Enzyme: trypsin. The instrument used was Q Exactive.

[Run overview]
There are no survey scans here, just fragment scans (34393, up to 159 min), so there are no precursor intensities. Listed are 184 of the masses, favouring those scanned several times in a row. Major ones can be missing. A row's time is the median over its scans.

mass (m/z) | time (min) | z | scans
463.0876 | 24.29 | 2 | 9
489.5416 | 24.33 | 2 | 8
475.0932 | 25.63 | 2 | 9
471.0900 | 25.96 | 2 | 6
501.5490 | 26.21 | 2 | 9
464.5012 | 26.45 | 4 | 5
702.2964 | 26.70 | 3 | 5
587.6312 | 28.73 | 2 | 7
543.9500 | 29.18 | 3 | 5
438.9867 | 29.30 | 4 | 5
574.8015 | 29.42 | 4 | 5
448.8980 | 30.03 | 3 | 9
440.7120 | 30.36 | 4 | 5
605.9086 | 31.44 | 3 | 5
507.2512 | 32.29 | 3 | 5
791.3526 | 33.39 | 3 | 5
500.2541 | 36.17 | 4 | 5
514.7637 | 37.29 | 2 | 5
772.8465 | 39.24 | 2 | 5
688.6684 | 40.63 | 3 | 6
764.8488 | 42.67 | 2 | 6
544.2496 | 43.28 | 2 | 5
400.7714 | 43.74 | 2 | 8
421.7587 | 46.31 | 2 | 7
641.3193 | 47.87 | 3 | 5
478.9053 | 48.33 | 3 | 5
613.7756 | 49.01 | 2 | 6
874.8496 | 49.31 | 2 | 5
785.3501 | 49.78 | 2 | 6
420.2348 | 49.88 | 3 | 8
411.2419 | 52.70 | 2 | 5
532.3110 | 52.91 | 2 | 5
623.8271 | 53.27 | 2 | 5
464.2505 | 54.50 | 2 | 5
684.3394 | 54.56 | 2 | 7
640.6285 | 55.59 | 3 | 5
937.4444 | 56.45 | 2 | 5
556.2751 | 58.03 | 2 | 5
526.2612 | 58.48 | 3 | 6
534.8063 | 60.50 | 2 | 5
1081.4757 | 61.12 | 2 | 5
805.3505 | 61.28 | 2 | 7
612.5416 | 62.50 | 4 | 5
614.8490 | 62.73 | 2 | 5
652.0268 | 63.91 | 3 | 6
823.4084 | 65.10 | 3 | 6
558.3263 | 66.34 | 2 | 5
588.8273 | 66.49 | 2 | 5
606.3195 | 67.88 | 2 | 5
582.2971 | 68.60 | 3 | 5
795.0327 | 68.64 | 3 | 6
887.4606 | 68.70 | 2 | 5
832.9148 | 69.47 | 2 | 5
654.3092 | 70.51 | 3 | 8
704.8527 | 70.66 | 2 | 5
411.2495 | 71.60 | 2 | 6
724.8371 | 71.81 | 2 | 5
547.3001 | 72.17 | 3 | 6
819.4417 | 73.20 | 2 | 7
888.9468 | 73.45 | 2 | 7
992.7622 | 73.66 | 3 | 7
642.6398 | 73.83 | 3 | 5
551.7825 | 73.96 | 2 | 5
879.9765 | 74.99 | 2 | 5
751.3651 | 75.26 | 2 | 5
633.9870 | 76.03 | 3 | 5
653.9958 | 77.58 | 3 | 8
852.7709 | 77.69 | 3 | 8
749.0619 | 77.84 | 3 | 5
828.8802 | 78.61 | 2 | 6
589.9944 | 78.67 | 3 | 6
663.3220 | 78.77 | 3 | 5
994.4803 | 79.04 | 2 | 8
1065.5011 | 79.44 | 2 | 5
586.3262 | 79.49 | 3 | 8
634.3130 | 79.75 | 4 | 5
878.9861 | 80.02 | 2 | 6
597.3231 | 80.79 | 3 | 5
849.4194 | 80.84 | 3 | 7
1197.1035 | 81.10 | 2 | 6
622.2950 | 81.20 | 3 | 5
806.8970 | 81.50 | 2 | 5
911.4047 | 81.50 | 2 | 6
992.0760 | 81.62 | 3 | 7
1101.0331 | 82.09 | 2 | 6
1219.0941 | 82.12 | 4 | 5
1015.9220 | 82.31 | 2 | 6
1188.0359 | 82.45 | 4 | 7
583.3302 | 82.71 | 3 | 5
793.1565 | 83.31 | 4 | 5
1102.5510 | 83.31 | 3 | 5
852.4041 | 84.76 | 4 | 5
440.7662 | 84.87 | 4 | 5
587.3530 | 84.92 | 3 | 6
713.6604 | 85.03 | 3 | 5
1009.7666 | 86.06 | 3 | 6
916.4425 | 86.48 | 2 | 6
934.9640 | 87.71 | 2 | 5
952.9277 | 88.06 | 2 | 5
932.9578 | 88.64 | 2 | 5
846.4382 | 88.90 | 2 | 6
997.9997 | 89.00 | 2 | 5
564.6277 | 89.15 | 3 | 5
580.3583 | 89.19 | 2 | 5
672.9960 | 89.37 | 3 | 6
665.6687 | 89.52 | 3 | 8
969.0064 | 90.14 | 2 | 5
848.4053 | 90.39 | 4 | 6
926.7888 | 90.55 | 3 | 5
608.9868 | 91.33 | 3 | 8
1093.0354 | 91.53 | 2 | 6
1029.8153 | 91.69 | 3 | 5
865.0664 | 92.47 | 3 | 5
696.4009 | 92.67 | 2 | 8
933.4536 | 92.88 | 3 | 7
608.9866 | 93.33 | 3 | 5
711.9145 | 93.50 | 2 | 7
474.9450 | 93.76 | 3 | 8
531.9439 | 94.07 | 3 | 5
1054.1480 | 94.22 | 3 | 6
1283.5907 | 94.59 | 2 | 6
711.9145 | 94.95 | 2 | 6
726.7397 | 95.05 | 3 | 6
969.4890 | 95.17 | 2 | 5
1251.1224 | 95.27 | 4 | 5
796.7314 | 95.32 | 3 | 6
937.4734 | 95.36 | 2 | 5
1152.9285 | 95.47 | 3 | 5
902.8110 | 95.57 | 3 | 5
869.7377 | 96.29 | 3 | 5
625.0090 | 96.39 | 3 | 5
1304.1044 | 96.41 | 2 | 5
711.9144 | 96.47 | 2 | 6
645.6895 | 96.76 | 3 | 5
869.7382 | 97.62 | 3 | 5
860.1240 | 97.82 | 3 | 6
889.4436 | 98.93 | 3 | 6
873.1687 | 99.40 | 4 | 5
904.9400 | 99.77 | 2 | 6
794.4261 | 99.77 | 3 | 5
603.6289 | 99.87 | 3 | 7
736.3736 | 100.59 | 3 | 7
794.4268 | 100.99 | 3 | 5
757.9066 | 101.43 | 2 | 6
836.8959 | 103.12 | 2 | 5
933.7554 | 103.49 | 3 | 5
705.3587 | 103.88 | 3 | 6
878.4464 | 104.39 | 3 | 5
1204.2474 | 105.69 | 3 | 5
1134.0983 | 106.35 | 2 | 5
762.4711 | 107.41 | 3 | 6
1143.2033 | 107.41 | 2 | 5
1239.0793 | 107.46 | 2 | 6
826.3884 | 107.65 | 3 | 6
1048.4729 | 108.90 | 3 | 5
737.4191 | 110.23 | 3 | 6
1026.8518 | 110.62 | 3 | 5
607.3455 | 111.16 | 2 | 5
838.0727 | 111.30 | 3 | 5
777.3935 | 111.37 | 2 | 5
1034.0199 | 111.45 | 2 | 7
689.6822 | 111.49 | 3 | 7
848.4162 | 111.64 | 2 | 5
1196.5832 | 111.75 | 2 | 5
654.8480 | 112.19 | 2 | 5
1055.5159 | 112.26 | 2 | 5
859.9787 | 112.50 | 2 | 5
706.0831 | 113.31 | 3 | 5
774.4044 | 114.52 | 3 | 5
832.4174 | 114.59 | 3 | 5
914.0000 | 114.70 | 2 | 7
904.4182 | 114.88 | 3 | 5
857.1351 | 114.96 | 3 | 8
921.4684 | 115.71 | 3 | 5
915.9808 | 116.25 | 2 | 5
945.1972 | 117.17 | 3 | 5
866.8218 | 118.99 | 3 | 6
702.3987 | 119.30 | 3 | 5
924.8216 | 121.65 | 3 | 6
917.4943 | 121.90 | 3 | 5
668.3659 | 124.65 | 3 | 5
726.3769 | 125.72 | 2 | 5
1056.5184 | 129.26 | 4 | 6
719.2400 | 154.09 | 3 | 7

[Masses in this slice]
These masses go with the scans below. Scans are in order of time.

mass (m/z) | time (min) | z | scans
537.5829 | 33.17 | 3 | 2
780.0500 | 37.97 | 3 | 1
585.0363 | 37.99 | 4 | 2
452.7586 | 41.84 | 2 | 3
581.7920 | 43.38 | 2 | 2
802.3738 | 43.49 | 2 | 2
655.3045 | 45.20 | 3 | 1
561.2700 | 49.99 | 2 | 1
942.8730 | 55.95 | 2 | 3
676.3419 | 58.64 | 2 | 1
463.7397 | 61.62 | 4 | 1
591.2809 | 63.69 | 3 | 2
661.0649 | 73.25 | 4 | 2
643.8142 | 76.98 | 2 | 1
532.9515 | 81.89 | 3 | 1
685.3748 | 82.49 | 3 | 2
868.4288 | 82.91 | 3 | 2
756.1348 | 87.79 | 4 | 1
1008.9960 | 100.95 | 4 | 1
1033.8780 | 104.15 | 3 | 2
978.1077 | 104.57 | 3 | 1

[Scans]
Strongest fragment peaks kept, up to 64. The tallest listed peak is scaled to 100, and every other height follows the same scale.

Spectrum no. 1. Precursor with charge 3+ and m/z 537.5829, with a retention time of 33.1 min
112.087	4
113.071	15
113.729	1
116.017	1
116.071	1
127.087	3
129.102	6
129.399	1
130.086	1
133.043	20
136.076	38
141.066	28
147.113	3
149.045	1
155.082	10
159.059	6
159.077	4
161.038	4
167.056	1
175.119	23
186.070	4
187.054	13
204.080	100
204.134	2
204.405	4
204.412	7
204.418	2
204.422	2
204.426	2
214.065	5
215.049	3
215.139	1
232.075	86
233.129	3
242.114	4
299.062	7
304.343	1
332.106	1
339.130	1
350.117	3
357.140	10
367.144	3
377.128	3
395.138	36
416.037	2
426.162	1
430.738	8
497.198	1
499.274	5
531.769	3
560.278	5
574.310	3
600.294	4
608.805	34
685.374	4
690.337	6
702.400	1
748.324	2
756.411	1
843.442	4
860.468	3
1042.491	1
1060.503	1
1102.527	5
Proposed sequence: C(cam)AYPGSDSASVANRR, probability 0.99
Fragment ions: 175.119 is y_1 +R, 702.400 is y_6, 860.468 is y_8 +SA, 430.738 is y_8^2+, 531.769 is y_10^2+ +SD, 560.278 is y_11^2+ +G, 608.805 is y_12^2+ +P, 690.337 is y_13^2+ +Y, 232.075 is b_2 +C(cam)A, 395.138 is b_3 +Y, 499.274 is y_4-NH3, 685.374 is y_6-NH3, 756.411 is y_7-NH3, 843.442 is y_8-NH3, 1102.527 is y_11-NH3, 600.294 is y_12-NH3^2+, 214.065 is b_2-H2O, 377.128 is b_3-H2O, 133.043 is a_1, 204.080 is a_2, 367.144 is a_3, 127.087 is int. PG-CO, 141.066 is int. SA-H2O, 155.082 is int. PG, 159.077 is int. SA, 242.114 is int. PGS, 357.140 is int. PGSD, 112.087 is imm. R-NH3, 136.076 is imm. Y

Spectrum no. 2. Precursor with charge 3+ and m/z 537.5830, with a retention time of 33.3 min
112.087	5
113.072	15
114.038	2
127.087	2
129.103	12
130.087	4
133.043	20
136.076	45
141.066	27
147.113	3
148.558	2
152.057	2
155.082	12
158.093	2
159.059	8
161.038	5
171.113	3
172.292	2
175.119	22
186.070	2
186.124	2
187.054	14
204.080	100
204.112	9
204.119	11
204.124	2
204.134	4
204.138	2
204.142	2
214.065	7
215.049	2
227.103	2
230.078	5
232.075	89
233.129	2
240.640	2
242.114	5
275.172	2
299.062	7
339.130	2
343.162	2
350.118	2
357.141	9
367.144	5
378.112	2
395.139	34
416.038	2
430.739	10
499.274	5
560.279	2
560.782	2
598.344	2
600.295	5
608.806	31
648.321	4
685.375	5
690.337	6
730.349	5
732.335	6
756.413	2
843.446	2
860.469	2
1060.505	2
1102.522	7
Same precursor as scan 1 and at about the same time. Recurring here: scan 1's b_2, b_3, y_1, y_8, y_8^2+, y_11^2+, y_12^2+ and y_13^2+.
Proposed sequence: C(cam)AYPGSDSASVANRR, probability 0.90
Fragment ions: 175.119 is y_1 +R, 860.469 is y_8, 430.739 is y_8^2+, 560.279 is y_11^2+ +GSD, 608.806 is y_12^2+ +P, 690.337 is y_13^2+ +Y, 232.075 is b_2 +C(cam)A, 395.139 is b_3 +Y, 158.093 is y_1-NH3, 499.274 is y_4-NH3, 598.344 is y_5-NH3, 685.375 is y_6-NH3, 756.413 is y_7-NH3, 843.446 is y_8-NH3, 1102.522 is y_11-NH3, 600.295 is y_12-NH3^2+, 214.065 is b_2-H2O, 133.043 is a_1, 204.080 is a_2, 367.144 is a_3, 127.087 is int. PG-CO, 155.082 is int. PG, 171.113 is int. VA, 242.114 is int. PGS, 357.141 is int. PGSD, 112.087 is imm. R-NH3, 136.076 is imm. Y, 560.782 is y_11^2+ iso1

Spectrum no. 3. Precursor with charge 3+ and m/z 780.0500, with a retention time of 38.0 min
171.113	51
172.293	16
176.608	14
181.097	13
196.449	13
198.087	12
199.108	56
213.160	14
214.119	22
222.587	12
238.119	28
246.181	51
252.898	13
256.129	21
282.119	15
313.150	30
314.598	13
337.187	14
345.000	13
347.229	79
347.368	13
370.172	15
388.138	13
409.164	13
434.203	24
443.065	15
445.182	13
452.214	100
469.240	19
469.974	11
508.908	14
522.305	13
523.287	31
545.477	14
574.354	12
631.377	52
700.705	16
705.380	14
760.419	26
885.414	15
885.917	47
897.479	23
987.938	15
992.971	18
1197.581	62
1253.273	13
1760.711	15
Proposed sequence: VGPTNVGSHYQGQDHEGQVTVK isolated at M+1, probability 0.90
Fragment ions: 246.181 is y_2 +VK, 347.229 is y_3 +T, 574.354 is y_5 +QV, 631.377 is y_6 +G, 760.419 is y_7 +E, 897.479 is y_8 +H, 885.414 is y_16^2+, 469.240 is b_5, 337.187 is b_4-H2O, 452.214 is b_5-NH3, 238.119 is int. GPT-H2O, 256.129 is int. GPT, 282.119 is int. GSH, 313.150 is int. PTN, 370.172 is int. GPTN, 445.182 is int. GSHY, 885.917 is y_16^2+ iso1

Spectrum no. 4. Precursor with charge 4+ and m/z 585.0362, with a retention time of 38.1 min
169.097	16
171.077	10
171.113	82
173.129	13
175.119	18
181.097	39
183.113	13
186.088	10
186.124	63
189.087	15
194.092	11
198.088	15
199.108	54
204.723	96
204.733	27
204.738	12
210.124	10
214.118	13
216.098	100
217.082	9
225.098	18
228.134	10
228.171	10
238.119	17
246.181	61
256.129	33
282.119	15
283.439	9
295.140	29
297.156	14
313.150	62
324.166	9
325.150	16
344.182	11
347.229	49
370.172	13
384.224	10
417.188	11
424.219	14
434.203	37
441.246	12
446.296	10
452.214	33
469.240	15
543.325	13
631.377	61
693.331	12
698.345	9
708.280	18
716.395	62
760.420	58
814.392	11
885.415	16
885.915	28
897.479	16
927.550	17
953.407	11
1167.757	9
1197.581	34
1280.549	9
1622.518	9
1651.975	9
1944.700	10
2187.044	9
Proposed sequence: VGPTNVGSHYQGQDHEGQVTVK, probability 0.90
Fragment ions: 246.181 is y_2 +VK, 347.229 is y_3 +T, 446.296 is y_4 +V, 631.377 is y_6 +GQ, 760.420 is y_7 +E, 897.479 is y_8 +H, 885.415 is y_16^2+, 469.240 is b_5, 228.171 is y_2-H2O, 452.214 is b_5-NH3, 441.246 is a_5, 238.119 is int. GPT-H2O, 256.129 is int. GPT, 282.119 is int. GSH, 295.140 is int. PTN-H2O, 313.150 is int. PTN, 370.172 is int. GPTN, 885.915 is y_16^2+ iso1

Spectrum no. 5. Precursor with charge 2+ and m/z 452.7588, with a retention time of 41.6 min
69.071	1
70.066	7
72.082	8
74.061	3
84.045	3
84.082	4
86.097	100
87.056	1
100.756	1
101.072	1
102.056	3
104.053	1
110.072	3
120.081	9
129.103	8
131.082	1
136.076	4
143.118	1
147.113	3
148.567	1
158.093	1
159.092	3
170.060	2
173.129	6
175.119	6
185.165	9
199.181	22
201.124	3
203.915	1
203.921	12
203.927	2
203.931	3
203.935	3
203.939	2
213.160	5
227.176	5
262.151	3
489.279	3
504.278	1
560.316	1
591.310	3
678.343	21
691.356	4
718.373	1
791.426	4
Proposed sequence: ILSSLESR, probability 0.95
Fragment ions: 175.119 is y_1 +R, 262.151 is y_2 +S, 504.278 is y_4 +LE, 591.310 is y_5 +S, 678.343 is y_6 +S, 791.426 is y_7 +L, 227.176 is b_2 +IL, 158.093 is y_1-NH3, 199.181 is a_2, 173.129 is int. LS-CO, 201.124 is int. LS, 84.045 is imm. E-H2O, 86.097 is imm. L/I, 102.056 is imm. E

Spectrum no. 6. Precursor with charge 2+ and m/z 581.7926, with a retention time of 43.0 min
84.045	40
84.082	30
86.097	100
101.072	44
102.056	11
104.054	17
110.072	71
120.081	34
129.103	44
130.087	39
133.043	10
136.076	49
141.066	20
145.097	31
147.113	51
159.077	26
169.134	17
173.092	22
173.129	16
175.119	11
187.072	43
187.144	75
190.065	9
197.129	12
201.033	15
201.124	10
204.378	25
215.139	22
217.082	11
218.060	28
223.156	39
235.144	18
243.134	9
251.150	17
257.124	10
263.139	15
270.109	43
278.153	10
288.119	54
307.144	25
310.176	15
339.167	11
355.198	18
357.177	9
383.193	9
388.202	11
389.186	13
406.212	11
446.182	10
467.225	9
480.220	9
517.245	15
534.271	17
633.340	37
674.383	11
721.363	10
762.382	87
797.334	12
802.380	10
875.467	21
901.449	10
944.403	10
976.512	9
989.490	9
Proposed sequence: ADTIEVQQMK, probability 0.99
Fragment ions: 147.113 is y_1 +K, 278.153 is y_2 +M, 406.212 is y_3 +Q, 534.271 is y_4 +Q, 633.340 is y_5 +V, 762.382 is y_6 +E, 875.467 is y_7 +I, 976.512 is y_8 +T, 187.072 is b_2 +AD, 288.119 is b_3 +T, 129.103 is y_1-H2O, 130.087 is y_1-NH3, 388.202 is y_3-H2O, 389.186 is y_3-NH3, 517.245 is y_4-NH3, 270.109 is b_3-H2O, 383.193 is b_4-H2O, 159.077 is a_2, 339.167 is int. EVQ-H2O, 357.177 is int. EVQ, 84.045 is imm. E-H2O, 84.082 is imm. K-NH3, 86.097 is imm. L/I, 101.072 is imm. Q, 102.056 is imm. E, 104.054 is imm. M

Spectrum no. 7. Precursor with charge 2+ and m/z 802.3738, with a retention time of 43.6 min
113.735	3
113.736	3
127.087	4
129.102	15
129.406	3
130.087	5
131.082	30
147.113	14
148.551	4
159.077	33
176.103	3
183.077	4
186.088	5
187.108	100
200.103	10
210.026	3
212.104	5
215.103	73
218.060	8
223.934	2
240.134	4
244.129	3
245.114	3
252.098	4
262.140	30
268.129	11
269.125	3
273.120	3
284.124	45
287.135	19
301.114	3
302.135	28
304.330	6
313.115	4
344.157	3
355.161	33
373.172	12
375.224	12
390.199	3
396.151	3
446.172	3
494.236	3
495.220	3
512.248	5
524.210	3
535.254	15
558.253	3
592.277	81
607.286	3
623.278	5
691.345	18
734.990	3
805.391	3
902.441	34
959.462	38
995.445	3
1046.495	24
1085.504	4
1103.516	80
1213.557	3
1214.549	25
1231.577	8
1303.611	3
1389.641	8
Proposed sequence: DVSAQGSGPNVGC(cam)IDK, probability 0.99
Fragment ions: 147.113 is y_1 +K, 262.140 is y_2 +D, 375.224 is y_3 +I, 535.254 is y_4 +C(cam), 592.277 is y_5 +G, 691.345 is y_6 +V, 805.391 is y_7 +N, 902.441 is y_8 +P, 959.462 is y_9 +G, 1046.495 is y_10 +S, 1103.516 is y_11 +G, 1231.577 is y_12 +Q, 1389.641 is y_14 +SA, 215.103 is b_2 +DV, 302.135 is b_3 +S, 373.172 is b_4 +A, 558.253 is b_6 +QG, 129.102 is y_1-H2O, 130.087 is y_1-NH3, 244.129 is y_2-H2O, 245.114 is y_2-NH3, 1085.504 is y_11-H2O, 1213.557 is y_12-H2O, 1214.549 is y_12-NH3, 607.286 is y_12-H2O^2+, 284.124 is b_3-H2O, 355.161 is b_4-H2O, 995.445 is b_11-NH3, 187.108 is a_2, 131.082 is int. SA-CO, 159.077 is int. SA, 186.088 is int. QG, 200.103 is int. AQ, 212.104 is int. PN, 218.060 is int. GC(cam), 269.125 is int. GPN, 273.120 is int. QGS, 287.135 is int. SAQ, 344.157 is int. SAQG, 446.172 is int. GC(cam)ID

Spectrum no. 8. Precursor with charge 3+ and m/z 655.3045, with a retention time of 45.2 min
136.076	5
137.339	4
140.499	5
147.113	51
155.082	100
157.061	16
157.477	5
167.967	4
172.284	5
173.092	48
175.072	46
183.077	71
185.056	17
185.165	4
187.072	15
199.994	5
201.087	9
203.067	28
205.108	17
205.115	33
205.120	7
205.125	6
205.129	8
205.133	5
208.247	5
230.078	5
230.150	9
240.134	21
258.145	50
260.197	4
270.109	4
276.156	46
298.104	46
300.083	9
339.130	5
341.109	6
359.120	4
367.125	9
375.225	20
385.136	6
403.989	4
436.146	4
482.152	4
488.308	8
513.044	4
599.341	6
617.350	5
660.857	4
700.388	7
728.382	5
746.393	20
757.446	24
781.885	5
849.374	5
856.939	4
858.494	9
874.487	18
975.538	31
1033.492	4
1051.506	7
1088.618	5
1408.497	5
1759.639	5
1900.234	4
Proposed sequence: EADSDGDGELTKEEIVEK, probability 0.99
Fragment ions: 147.113 is y_1 +K, 276.156 is y_2 +E, 375.225 is y_3 +V, 488.308 is y_4 +I, 617.350 is y_5 +E, 746.393 is y_6 +E, 874.487 is y_7 +K, 975.538 is y_8 +T, 1088.618 is y_9 +L, 201.087 is b_2 +EA, 258.145 is y_2-H2O, 599.341 is y_5-H2O, 728.382 is y_6-H2O, 183.077 is b_2-H2O, 298.104 is b_3-H2O, 385.136 is b_4-H2O, 173.092 is a_2, 175.072 is int. DS-CO, 185.056 is int. DS-H2O, 187.072 is int. AD, 203.067 is int. DS, 230.078 is int. GDG, 230.150 is int. TK, 359.120 is int. GDGE

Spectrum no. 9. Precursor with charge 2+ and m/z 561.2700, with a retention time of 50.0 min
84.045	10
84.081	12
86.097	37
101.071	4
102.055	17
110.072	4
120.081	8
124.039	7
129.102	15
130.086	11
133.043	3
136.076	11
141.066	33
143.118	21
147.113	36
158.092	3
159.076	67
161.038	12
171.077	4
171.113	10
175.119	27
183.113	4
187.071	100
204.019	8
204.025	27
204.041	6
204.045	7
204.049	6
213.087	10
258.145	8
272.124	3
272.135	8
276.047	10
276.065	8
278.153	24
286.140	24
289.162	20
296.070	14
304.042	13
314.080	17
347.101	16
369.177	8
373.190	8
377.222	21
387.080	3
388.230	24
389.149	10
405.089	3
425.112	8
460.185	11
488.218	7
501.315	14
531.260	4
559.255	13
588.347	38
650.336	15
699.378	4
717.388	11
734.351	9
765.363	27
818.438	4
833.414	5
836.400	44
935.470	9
Proposed sequence: GEVADC(cam)IVMK, probability 0.99
Fragment ions: 147.113 is y_1 +K, 278.153 is y_2 +M, 377.222 is y_3 +V, 650.336 is y_5 +C(cam)I, 765.363 is y_6 +D, 836.400 is y_7 +A, 935.470 is y_8 +V, 187.071 is b_2 +GE, 286.140 is b_3 +V, 129.102 is y_1-H2O, 130.086 is y_1-NH3, 159.076 is a_2, 258.145 is a_3, 143.118 is int. VA-CO, 171.113 is int. VA, 276.065 is int. DC(cam), 347.101 is int. ADC(cam), 373.190 is int. C(cam)IV, 389.149 is int. DC(cam)I, 460.185 is int. ADC(cam)I, 488.218 is int. DC(cam)IV, 84.045 is imm. E-H2O, 84.081 is imm. K-NH3, 86.097 is imm. L/I, 102.055 is imm. E, 133.043 is imm. C(cam)

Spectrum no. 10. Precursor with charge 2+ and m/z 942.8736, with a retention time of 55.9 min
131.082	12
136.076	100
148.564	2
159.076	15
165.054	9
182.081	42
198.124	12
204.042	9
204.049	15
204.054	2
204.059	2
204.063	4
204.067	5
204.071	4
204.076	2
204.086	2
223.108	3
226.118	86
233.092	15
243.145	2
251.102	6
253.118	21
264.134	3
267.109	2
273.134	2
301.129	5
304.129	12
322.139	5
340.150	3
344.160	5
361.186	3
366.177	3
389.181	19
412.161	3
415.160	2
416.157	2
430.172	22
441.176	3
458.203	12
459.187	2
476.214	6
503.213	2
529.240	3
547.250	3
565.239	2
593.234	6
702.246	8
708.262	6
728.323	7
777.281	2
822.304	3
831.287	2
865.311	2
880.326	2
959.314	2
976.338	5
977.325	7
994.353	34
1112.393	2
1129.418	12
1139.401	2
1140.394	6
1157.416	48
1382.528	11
Proposed sequence: YEHYDNGDYPQYSAY, probability 0.99
Fragment ions: 182.081 is y_1 +Y, 253.118 is y_2 +A, 340.150 is y_3 +S, 503.213 is y_4 +Y, 728.323 is y_6 +PQ, 430.172 is b_3 +YEH, 593.234 is b_4 +Y, 708.262 is b_5 +D, 822.304 is b_6 +N, 994.353 is b_8 +GD, 1157.416 is b_9 +Y, 1382.528 is b_11 +PQ, 322.139 is y_3-H2O, 412.161 is b_3-H2O, 976.338 is b_8-H2O, 977.325 is b_8-NH3, 1139.401 is b_9-H2O, 1140.394 is b_9-NH3, 565.239 is a_4, 1129.418 is a_9, 131.082 is int. SA-CO, 159.076 is int. SA, 198.124 is int. PQ-CO, 223.108 is int. YS-CO, 226.118 is int. PQ, 233.092 is int. YS-H2O, 251.102 is int. YS, 267.109 is int. EH, 273.134 is int. HY-CO, 301.129 is int. HY, 389.181 is int. YPQ, 416.157 is int. HYD, 476.214 is int. PQYS, 547.250 is int. PQYSA, 136.076 is imm. Y

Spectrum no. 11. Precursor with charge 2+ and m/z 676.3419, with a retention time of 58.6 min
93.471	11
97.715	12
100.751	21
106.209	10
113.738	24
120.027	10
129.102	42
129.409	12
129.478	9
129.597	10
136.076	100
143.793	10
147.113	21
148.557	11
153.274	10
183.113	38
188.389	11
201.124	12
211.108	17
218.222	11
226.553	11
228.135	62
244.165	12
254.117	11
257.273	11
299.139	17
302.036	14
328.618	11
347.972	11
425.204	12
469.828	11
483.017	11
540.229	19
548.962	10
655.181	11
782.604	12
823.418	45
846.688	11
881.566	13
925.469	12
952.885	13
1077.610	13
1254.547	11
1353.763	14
Proposed sequence: LNEATGLIDYDK, probability 0.90
Fragment ions: 147.113 is y_1 +K, 425.204 is y_3 +YD, 540.229 is y_4 +D, 823.418 is y_7 +GLI, 228.135 is b_2 +LN, 129.102 is y_1-H2O, 211.108 is b_2-NH3, 136.076 is imm. Y

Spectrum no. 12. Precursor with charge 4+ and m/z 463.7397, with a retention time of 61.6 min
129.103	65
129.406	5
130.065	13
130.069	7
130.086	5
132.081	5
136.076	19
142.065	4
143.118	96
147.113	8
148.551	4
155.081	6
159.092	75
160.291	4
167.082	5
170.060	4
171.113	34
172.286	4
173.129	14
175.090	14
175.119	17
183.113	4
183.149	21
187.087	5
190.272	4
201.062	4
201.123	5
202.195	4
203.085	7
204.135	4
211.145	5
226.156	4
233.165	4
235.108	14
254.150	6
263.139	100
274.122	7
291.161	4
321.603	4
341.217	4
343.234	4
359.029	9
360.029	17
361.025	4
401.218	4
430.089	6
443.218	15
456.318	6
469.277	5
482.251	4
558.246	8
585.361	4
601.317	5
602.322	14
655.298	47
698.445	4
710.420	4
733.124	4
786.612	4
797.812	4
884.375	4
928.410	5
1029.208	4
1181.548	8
Proposed sequence: AVMAAVKPGVSWPDMHR, probability 0.90
Fragment ions: 175.119 is y_1 +R, 443.218 is y_3 +MH, 558.246 is y_4 +D, 655.298 is y_5 +P, 928.410 is y_7 +SW, 1181.548 is y_10 +PGV, 171.113 is b_2 +AV, 143.118 is a_2, 254.150 is int. PGV, 274.122 is int. MAA, 159.092 is imm. W

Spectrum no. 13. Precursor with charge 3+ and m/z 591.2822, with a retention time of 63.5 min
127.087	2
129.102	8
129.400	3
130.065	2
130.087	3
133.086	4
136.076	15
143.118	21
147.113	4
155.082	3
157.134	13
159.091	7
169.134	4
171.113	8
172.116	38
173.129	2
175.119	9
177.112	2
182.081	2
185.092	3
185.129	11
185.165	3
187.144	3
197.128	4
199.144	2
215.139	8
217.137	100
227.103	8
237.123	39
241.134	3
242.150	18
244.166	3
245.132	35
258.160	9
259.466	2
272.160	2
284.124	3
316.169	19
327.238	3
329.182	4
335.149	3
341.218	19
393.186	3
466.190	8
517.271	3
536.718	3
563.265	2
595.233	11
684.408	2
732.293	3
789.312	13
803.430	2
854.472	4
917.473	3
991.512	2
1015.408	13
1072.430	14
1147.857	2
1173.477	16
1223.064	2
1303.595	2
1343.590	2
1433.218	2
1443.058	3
Proposed sequence: MIALGITGPEGHEMC(cam)R, probability 0.99
Fragment ions: 175.119 is y_1 +R, 335.149 is y_2 +C(cam), 466.190 is y_3 +M, 595.233 is y_4 +E, 732.293 is y_5 +H, 789.312 is y_6 +G, 1015.408 is y_8 +PE, 1072.430 is y_9 +G, 536.718 is y_9^2+, 1173.477 is y_10 +T, 1343.590 is y_12 +GI, 245.132 is b_2 +MI, 316.169 is b_3 +A, 854.472 is b_9, 217.137 is a_2, 127.087 is int. GP-CO, 143.118 is int. LG-CO, 155.082 is int. GP, 157.134 is int. IA-CO, 171.113 is int. LG, 185.129 is int. IA, 187.144 is int. IT-CO, 197.128 is int. IT-H2O, 215.139 is int. IT, 227.103 is int. PE, 242.150 is int. ALG, 272.160 is int. GIT, 284.124 is int. GPE, 329.182 is int. GITG

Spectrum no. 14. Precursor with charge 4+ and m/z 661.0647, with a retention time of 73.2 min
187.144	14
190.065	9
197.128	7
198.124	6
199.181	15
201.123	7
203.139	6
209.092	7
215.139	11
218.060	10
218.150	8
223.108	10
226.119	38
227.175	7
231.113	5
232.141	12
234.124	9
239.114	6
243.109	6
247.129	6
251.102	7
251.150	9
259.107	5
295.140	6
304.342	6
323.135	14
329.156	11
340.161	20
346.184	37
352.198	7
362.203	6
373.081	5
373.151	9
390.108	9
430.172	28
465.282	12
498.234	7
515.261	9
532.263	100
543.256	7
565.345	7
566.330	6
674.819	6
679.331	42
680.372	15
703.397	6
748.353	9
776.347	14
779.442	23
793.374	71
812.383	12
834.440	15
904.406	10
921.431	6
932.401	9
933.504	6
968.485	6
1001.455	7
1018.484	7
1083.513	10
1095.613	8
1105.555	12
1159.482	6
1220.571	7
Proposed sequence: ITIHTC(cam)IEDHQFQPQNFWNGR, probability 0.99
Fragment ions: 232.141 is y_2 +GR, 346.184 is y_3 +N, 532.263 is y_4 +W, 679.331 is y_5 +F, 793.374 is y_6 +N, 921.431 is y_7 +Q, 1018.484 is y_8 +P, 215.139 is b_2 +IT, 465.282 is b_4 +IH, 566.330 is b_5 +T, 968.485 is b_8 +C(cam)IE, 1083.513 is b_9 +D, 1220.571 is b_10 +H, 674.819 is b_11^2+ +Q, 748.353 is b_12^2+ +F, 812.383 is b_13^2+ +Q, 329.156 is y_3-NH3, 776.347 is y_6-NH3, 904.406 is y_7-NH3, 1001.455 is y_8-NH3, 197.128 is b_2-H2O, 187.144 is a_2, 198.124 is int. QP-CO, 226.119 is int. QP, 239.114 is int. HT, 243.109 is int. QN, 251.150 is int. IH, 340.161 is int. PQN, 352.198 is int. TIH

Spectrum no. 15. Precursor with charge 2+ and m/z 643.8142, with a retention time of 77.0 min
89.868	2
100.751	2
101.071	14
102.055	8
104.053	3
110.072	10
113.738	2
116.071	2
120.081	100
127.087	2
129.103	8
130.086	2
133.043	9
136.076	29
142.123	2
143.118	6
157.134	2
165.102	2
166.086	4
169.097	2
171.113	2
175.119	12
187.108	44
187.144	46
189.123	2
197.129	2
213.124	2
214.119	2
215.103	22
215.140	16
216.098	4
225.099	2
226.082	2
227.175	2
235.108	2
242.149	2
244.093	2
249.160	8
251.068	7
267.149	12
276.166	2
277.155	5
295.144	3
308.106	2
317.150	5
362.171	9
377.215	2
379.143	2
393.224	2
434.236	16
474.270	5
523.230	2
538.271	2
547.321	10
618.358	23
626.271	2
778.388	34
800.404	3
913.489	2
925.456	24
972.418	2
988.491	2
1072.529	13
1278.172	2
Proposed sequence: DVFFC(cam)ALGTTR, probability 0.99
Fragment ions: 175.119 is y_1 +R, 276.166 is y_2 +T, 377.215 is y_3 +T, 434.236 is y_4 +G, 547.321 is y_5 +L, 618.358 is y_6 +A, 778.388 is y_7 +C(cam), 925.456 is y_8 +F, 1072.529 is y_9 +F, 215.103 is b_2 +DV, 362.171 is b_3 +F, 187.108 is a_2, 143.118 is int. LG-CO, 171.113 is int. LG, 242.149 is int. ALG, 267.149 is int. FF-CO, 295.144 is int. FF, 308.106 is int. FC(cam), 379.143 is int. FC(cam)A, 120.081 is imm. F, 133.043 is imm. C(cam)

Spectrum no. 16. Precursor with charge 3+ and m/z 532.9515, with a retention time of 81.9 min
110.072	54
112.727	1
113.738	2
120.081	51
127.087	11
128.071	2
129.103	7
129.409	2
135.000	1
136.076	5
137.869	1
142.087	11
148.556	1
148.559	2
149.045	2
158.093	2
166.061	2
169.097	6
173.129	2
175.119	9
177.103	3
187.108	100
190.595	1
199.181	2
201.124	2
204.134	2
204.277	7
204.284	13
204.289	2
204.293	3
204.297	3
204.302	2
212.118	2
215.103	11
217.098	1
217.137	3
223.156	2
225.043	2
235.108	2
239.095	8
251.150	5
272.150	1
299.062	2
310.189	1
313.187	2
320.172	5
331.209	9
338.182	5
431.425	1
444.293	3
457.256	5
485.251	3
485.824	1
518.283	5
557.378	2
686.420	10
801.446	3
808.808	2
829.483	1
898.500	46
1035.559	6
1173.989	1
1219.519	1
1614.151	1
Proposed sequence: DVFSIHPDELIVGR, probability 0.99
Fragment ions: 175.119 is y_1 +R, 331.209 is y_3 +VG, 444.293 is y_4 +I, 557.378 is y_5 +L, 686.420 is y_6 +E, 801.446 is y_7 +D, 898.500 is y_8 +P, 1035.559 is y_9 +H, 518.283 is y_9^2+, 215.103 is b_2 +DV, 158.093 is y_1-NH3, 187.108 is a_2, 173.129 is int. SI-CO, 201.124 is int. SI, 217.098 is int. FS-H2O, 223.156 is int. IH-CO, 235.108 is int. FS, 251.150 is int. IH, 320.172 is int. SIH-H2O, 338.182 is int. SIH, 485.251 is int. FSIH, 110.072 is imm. H, 120.081 is imm. F

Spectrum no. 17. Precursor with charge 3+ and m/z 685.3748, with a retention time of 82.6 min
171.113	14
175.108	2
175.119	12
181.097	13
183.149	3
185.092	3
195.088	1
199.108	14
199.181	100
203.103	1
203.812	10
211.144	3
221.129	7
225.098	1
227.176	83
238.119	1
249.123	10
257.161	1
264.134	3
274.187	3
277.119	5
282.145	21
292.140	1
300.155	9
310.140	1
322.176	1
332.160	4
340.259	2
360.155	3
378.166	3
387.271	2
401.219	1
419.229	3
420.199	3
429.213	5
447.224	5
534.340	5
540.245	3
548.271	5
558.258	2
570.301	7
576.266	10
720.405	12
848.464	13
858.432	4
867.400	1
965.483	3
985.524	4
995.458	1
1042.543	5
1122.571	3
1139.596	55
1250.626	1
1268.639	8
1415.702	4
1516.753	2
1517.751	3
Proposed sequence: LIIPTTFEPGHQGEFIVR, probability 0.99
Fragment ions: 175.119 is y_1 +R, 274.187 is y_2 +V, 387.271 is y_3 +I, 534.340 is y_4 +F, 720.405 is y_6 +GE, 848.464 is y_7 +Q, 985.524 is y_8 +H, 1042.543 is y_9 +G, 1139.596 is y_10 +P, 570.301 is y_10^2+, 1268.639 is y_11 +E, 1415.702 is y_12 +F, 1516.753 is y_13 +T, 227.176 is b_2 +LI, 340.259 is b_3 +I, 257.161 is y_2-NH3, 1122.571 is y_10-NH3, 1250.626 is y_11-H2O, 199.181 is a_2, 171.113 is int. PT-CO, 175.108 is int. TT-CO, 181.097 is int. PT-H2O, 183.149 is int. IP-CO, 185.092 is int. TT-H2O, 195.088 is int. GH, 199.108 is int. PT, 203.103 is int. TT, 211.144 is int. IP, 221.129 is int. TF-CO, 249.123 is int. TF, 277.119 is int. FE, 282.145 is int. PTT-H2O, 292.140 is int. PGH, 300.155 is int. PTT, 360.155 is int. TFE-H2O, 378.166 is int. TFE, 420.199 is int. PGHQ, 447.224 is int. PTTF, 576.266 is int. PTTFE, 1517.751 is y_13 iso1

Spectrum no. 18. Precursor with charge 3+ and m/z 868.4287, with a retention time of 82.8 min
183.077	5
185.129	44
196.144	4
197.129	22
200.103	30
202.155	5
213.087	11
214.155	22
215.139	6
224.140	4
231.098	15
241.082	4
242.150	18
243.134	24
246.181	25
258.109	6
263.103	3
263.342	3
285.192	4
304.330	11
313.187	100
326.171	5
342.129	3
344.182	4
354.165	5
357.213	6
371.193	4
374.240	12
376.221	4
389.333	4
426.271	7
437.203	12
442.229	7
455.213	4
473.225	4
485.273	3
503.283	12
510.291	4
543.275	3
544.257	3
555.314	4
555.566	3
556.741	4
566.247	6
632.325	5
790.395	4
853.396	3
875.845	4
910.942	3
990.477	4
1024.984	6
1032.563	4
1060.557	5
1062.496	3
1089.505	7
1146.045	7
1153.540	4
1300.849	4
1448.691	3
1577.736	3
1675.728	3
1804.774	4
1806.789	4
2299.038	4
Proposed sequence: IAQLETELEETEARAESAEEQVK, probability 0.99
Fragment ions: 246.181 is y_2 +VK, 374.240 is y_3 +Q, 503.283 is y_4 +E, 632.325 is y_5 +E, 790.395 is y_7 +SA, 990.477 is y_9 +AE, 853.396 is y_15^2+, 1024.984 is y_18^2+ +TEL, 1089.505 is y_19^2+ +E, 1146.045 is y_20^2+ +L, 185.129 is b_2 +IA, 313.187 is b_3 +Q, 426.271 is b_4 +L, 555.314 is b_5 +E, 357.213 is y_3-NH3, 485.273 is y_4-H2O, 285.192 is a_3, 200.103 is int. AQ, 213.087 is int. ET-H2O, 214.155 is int. QL-CO, 215.139 is int. LE-CO, 231.098 is int. ET, 242.150 is int. QL, 243.134 is int. LE, 258.109 is int. EQ, 326.171 is int. LET-H2O, 344.182 is int. LET, 371.193 is int. QLE, 442.229 is int. AQLE, 473.225 is int. LETE

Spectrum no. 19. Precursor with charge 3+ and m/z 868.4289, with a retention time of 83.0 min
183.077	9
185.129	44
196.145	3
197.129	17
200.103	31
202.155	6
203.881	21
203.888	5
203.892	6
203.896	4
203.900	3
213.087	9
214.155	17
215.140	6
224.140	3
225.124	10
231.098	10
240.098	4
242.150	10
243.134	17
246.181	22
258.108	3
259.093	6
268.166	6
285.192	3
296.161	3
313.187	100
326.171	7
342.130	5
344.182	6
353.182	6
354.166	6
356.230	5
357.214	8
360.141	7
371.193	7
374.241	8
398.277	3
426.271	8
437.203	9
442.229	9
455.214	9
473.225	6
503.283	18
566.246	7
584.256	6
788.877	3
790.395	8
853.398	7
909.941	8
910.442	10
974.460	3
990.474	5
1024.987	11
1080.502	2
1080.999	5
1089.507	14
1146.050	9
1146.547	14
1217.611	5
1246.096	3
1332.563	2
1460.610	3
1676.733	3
Same precursor as scan 18 and at about the same time. The peaks in common include scan 18's y_3, y_4, y_7, y_9, y_15^2+, y_18^2+, y_19^2+ and y_20^2+.
Proposed sequence: IAQLETELEETEARAESAEEQVK, probability 0.99
Fragment ions: 246.181 is y_2 +VK, 374.241 is y_3 +Q, 503.283 is y_4 +E, 790.395 is y_7 +SAE, 990.474 is y_9 +AE, 1217.611 is y_11 +AR, 788.877 is y_14^2+ +ETE, 853.398 is y_15^2+ +E, 909.941 is y_16^2+ +L, 974.460 is y_17^2+ +E, 1024.987 is y_18^2+ +T, 1089.507 is y_19^2+ +E, 1146.050 is y_20^2+ +L, 185.129 is b_2 +IA, 313.187 is b_3 +Q, 426.271 is b_4 +L, 356.230 is y_3-H2O, 357.214 is y_3-NH3, 1080.502 is y_19-H2O^2+, 1080.999 is y_19-NH3^2+, 296.161 is b_3-NH3, 285.192 is a_3, 398.277 is a_4, 200.103 is int. AQ, 213.087 is int. ET-H2O, 214.155 is int. QL-CO, 215.140 is int. LE-CO, 225.124 is int. LE-H2O, 231.098 is int. ET, 240.098 is int. EQ-H2O, 242.150 is int. QL, 243.134 is int. LE, 258.108 is int. EQ, 259.093 is int. EE, 326.171 is int. LET-H2O, 342.130 is int. ETE-H2O, 344.182 is int. LET, 353.182 is int. QLE-H2O, 360.141 is int. ETE, 371.193 is int. QLE, 442.229 is int. AQLE, 473.225 is int. LETE, 910.442 is y_16^2+ iso1, 1146.547 is y_20^2+ iso1

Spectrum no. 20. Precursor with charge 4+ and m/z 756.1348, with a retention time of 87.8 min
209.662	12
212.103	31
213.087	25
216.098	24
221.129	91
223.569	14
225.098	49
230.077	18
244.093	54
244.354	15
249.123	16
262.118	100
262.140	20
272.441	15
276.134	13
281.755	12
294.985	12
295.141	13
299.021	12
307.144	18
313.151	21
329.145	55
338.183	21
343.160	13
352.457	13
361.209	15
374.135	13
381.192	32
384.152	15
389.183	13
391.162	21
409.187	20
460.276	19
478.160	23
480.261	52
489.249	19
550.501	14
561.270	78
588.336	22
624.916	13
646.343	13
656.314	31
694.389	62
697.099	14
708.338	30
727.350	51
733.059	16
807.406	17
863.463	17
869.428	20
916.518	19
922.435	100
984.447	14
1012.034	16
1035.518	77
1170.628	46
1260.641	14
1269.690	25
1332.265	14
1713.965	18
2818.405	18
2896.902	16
Proposed sequence: GFGFVTFQDPNTINDVVSFNKPHVVDK, probability 0.90
Fragment ions: 262.140 is y_2 +DK, 361.209 is y_3 +V, 460.276 is y_4 +V, 694.389 is y_6 +PH, 1170.628 is y_10, 1269.690 is y_11 +V, 1012.034 is y_18^2+, 262.118 is b_3 +GFG, 409.187 is b_4 +F, 381.192 is a_4

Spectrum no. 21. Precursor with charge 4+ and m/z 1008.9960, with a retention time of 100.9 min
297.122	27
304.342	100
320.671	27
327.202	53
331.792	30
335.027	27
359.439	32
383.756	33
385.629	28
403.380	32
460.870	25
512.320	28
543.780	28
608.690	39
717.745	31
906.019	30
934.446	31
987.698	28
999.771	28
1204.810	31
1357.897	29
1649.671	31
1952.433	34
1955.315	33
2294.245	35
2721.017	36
Proposed sequence: no confident match

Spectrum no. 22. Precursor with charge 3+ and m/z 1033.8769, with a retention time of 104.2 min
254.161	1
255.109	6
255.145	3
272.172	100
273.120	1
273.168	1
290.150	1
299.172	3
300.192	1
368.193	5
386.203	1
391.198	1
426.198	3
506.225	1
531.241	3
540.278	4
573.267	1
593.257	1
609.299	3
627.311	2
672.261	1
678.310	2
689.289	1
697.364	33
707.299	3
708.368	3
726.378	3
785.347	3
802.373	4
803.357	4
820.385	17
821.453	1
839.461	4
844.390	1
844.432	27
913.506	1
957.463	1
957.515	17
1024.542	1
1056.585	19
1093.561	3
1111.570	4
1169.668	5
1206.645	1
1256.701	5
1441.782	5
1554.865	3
Proposed sequence: AAFTDSNLPLSGANSVIGQSIVLFPVNDPR, probability 0.99
Fragment ions: 272.172 is y_2 +PR, 697.364 is y_6, 844.432 is y_7 +F, 957.515 is y_8 +L, 1056.585 is y_9 +V, 1169.668 is y_10 +I, 1256.701 is y_11 +S, 1441.782 is y_13 +GQ, 1554.865 is y_14 +I, 290.150 is b_3 +AAF, 391.198 is b_4 +T, 506.225 is b_5 +D, 593.257 is b_6 +S, 707.299 is b_7 +N, 820.385 is b_8 +L, 254.161 is y_2-H2O, 255.145 is y_2-NH3, 689.289 is b_7-H2O, 802.373 is b_8-H2O, 803.357 is b_8-NH3, 255.109 is int. ANS-H2O, 273.120 is int. ANS, 299.172 is int. IGQ, 300.192 is int. SVI, 386.203 is int. IGQS, 426.198 is int. PVND, 540.278 is int. PLSGAN

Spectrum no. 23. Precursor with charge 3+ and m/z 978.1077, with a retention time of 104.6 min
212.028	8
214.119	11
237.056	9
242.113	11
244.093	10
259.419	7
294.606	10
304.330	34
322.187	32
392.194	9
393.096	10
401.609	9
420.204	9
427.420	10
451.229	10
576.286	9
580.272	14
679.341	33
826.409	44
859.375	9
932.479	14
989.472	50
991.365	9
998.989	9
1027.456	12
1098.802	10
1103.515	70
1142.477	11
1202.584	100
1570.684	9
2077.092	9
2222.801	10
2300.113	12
Proposed sequence: STAGDTHLGGEDFDNNVVNYFVEEFR, probability 0.90
Fragment ions: 322.187 is y_2 +FR, 451.229 is y_3 +E, 580.272 is y_4 +E, 679.341 is y_5 +V, 826.409 is y_6 +F, 989.472 is y_7 +Y, 1103.515 is y_8 +N, 1202.584 is y_9 +V, 242.113 is b_3-H2O, 214.119 is int. NV, 244.093 is int. AGD

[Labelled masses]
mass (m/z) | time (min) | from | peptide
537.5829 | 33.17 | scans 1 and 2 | C(cam)AYPGSDSASVANRR
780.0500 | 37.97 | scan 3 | VGPTNVGSHYQGQDHEGQVTVK isolated at M+1
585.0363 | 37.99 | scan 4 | VGPTNVGSHYQGQDHEGQVTVK
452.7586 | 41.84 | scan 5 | ILSSLESR
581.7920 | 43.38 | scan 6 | ADTIEVQQMK
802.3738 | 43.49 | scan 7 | DVSAQGSGPNVGC(cam)IDK
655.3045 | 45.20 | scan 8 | EADSDGDGELTKEEIVEK
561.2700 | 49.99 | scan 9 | GEVADC(cam)IVMK
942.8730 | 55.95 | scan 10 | YEHYDNGDYPQYSAY
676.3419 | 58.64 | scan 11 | LNEATGLIDYDK
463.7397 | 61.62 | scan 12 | AVMAAVKPGVSWPDMHR
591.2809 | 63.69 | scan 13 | MIALGITGPEGHEMC(cam)R
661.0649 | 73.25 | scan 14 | ITIHTC(cam)IEDHQFQPQNFWNGR
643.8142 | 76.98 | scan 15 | DVFFC(cam)ALGTTR
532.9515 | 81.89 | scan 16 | DVFSIHPDELIVGR
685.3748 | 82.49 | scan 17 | LIIPTTFEPGHQGEFIVR
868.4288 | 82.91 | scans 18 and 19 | IAQLETELEETEARAESAEEQVK
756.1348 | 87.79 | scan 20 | GFGFVTFQDPNTINDVVSFNKPHVVDK
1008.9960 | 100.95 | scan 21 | unknown
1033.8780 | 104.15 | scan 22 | AAFTDSNLPLSGANSVIGQSIVLFPVNDPR
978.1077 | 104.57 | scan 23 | STAGDTHLGGEDFDNNVVNYFVEEFR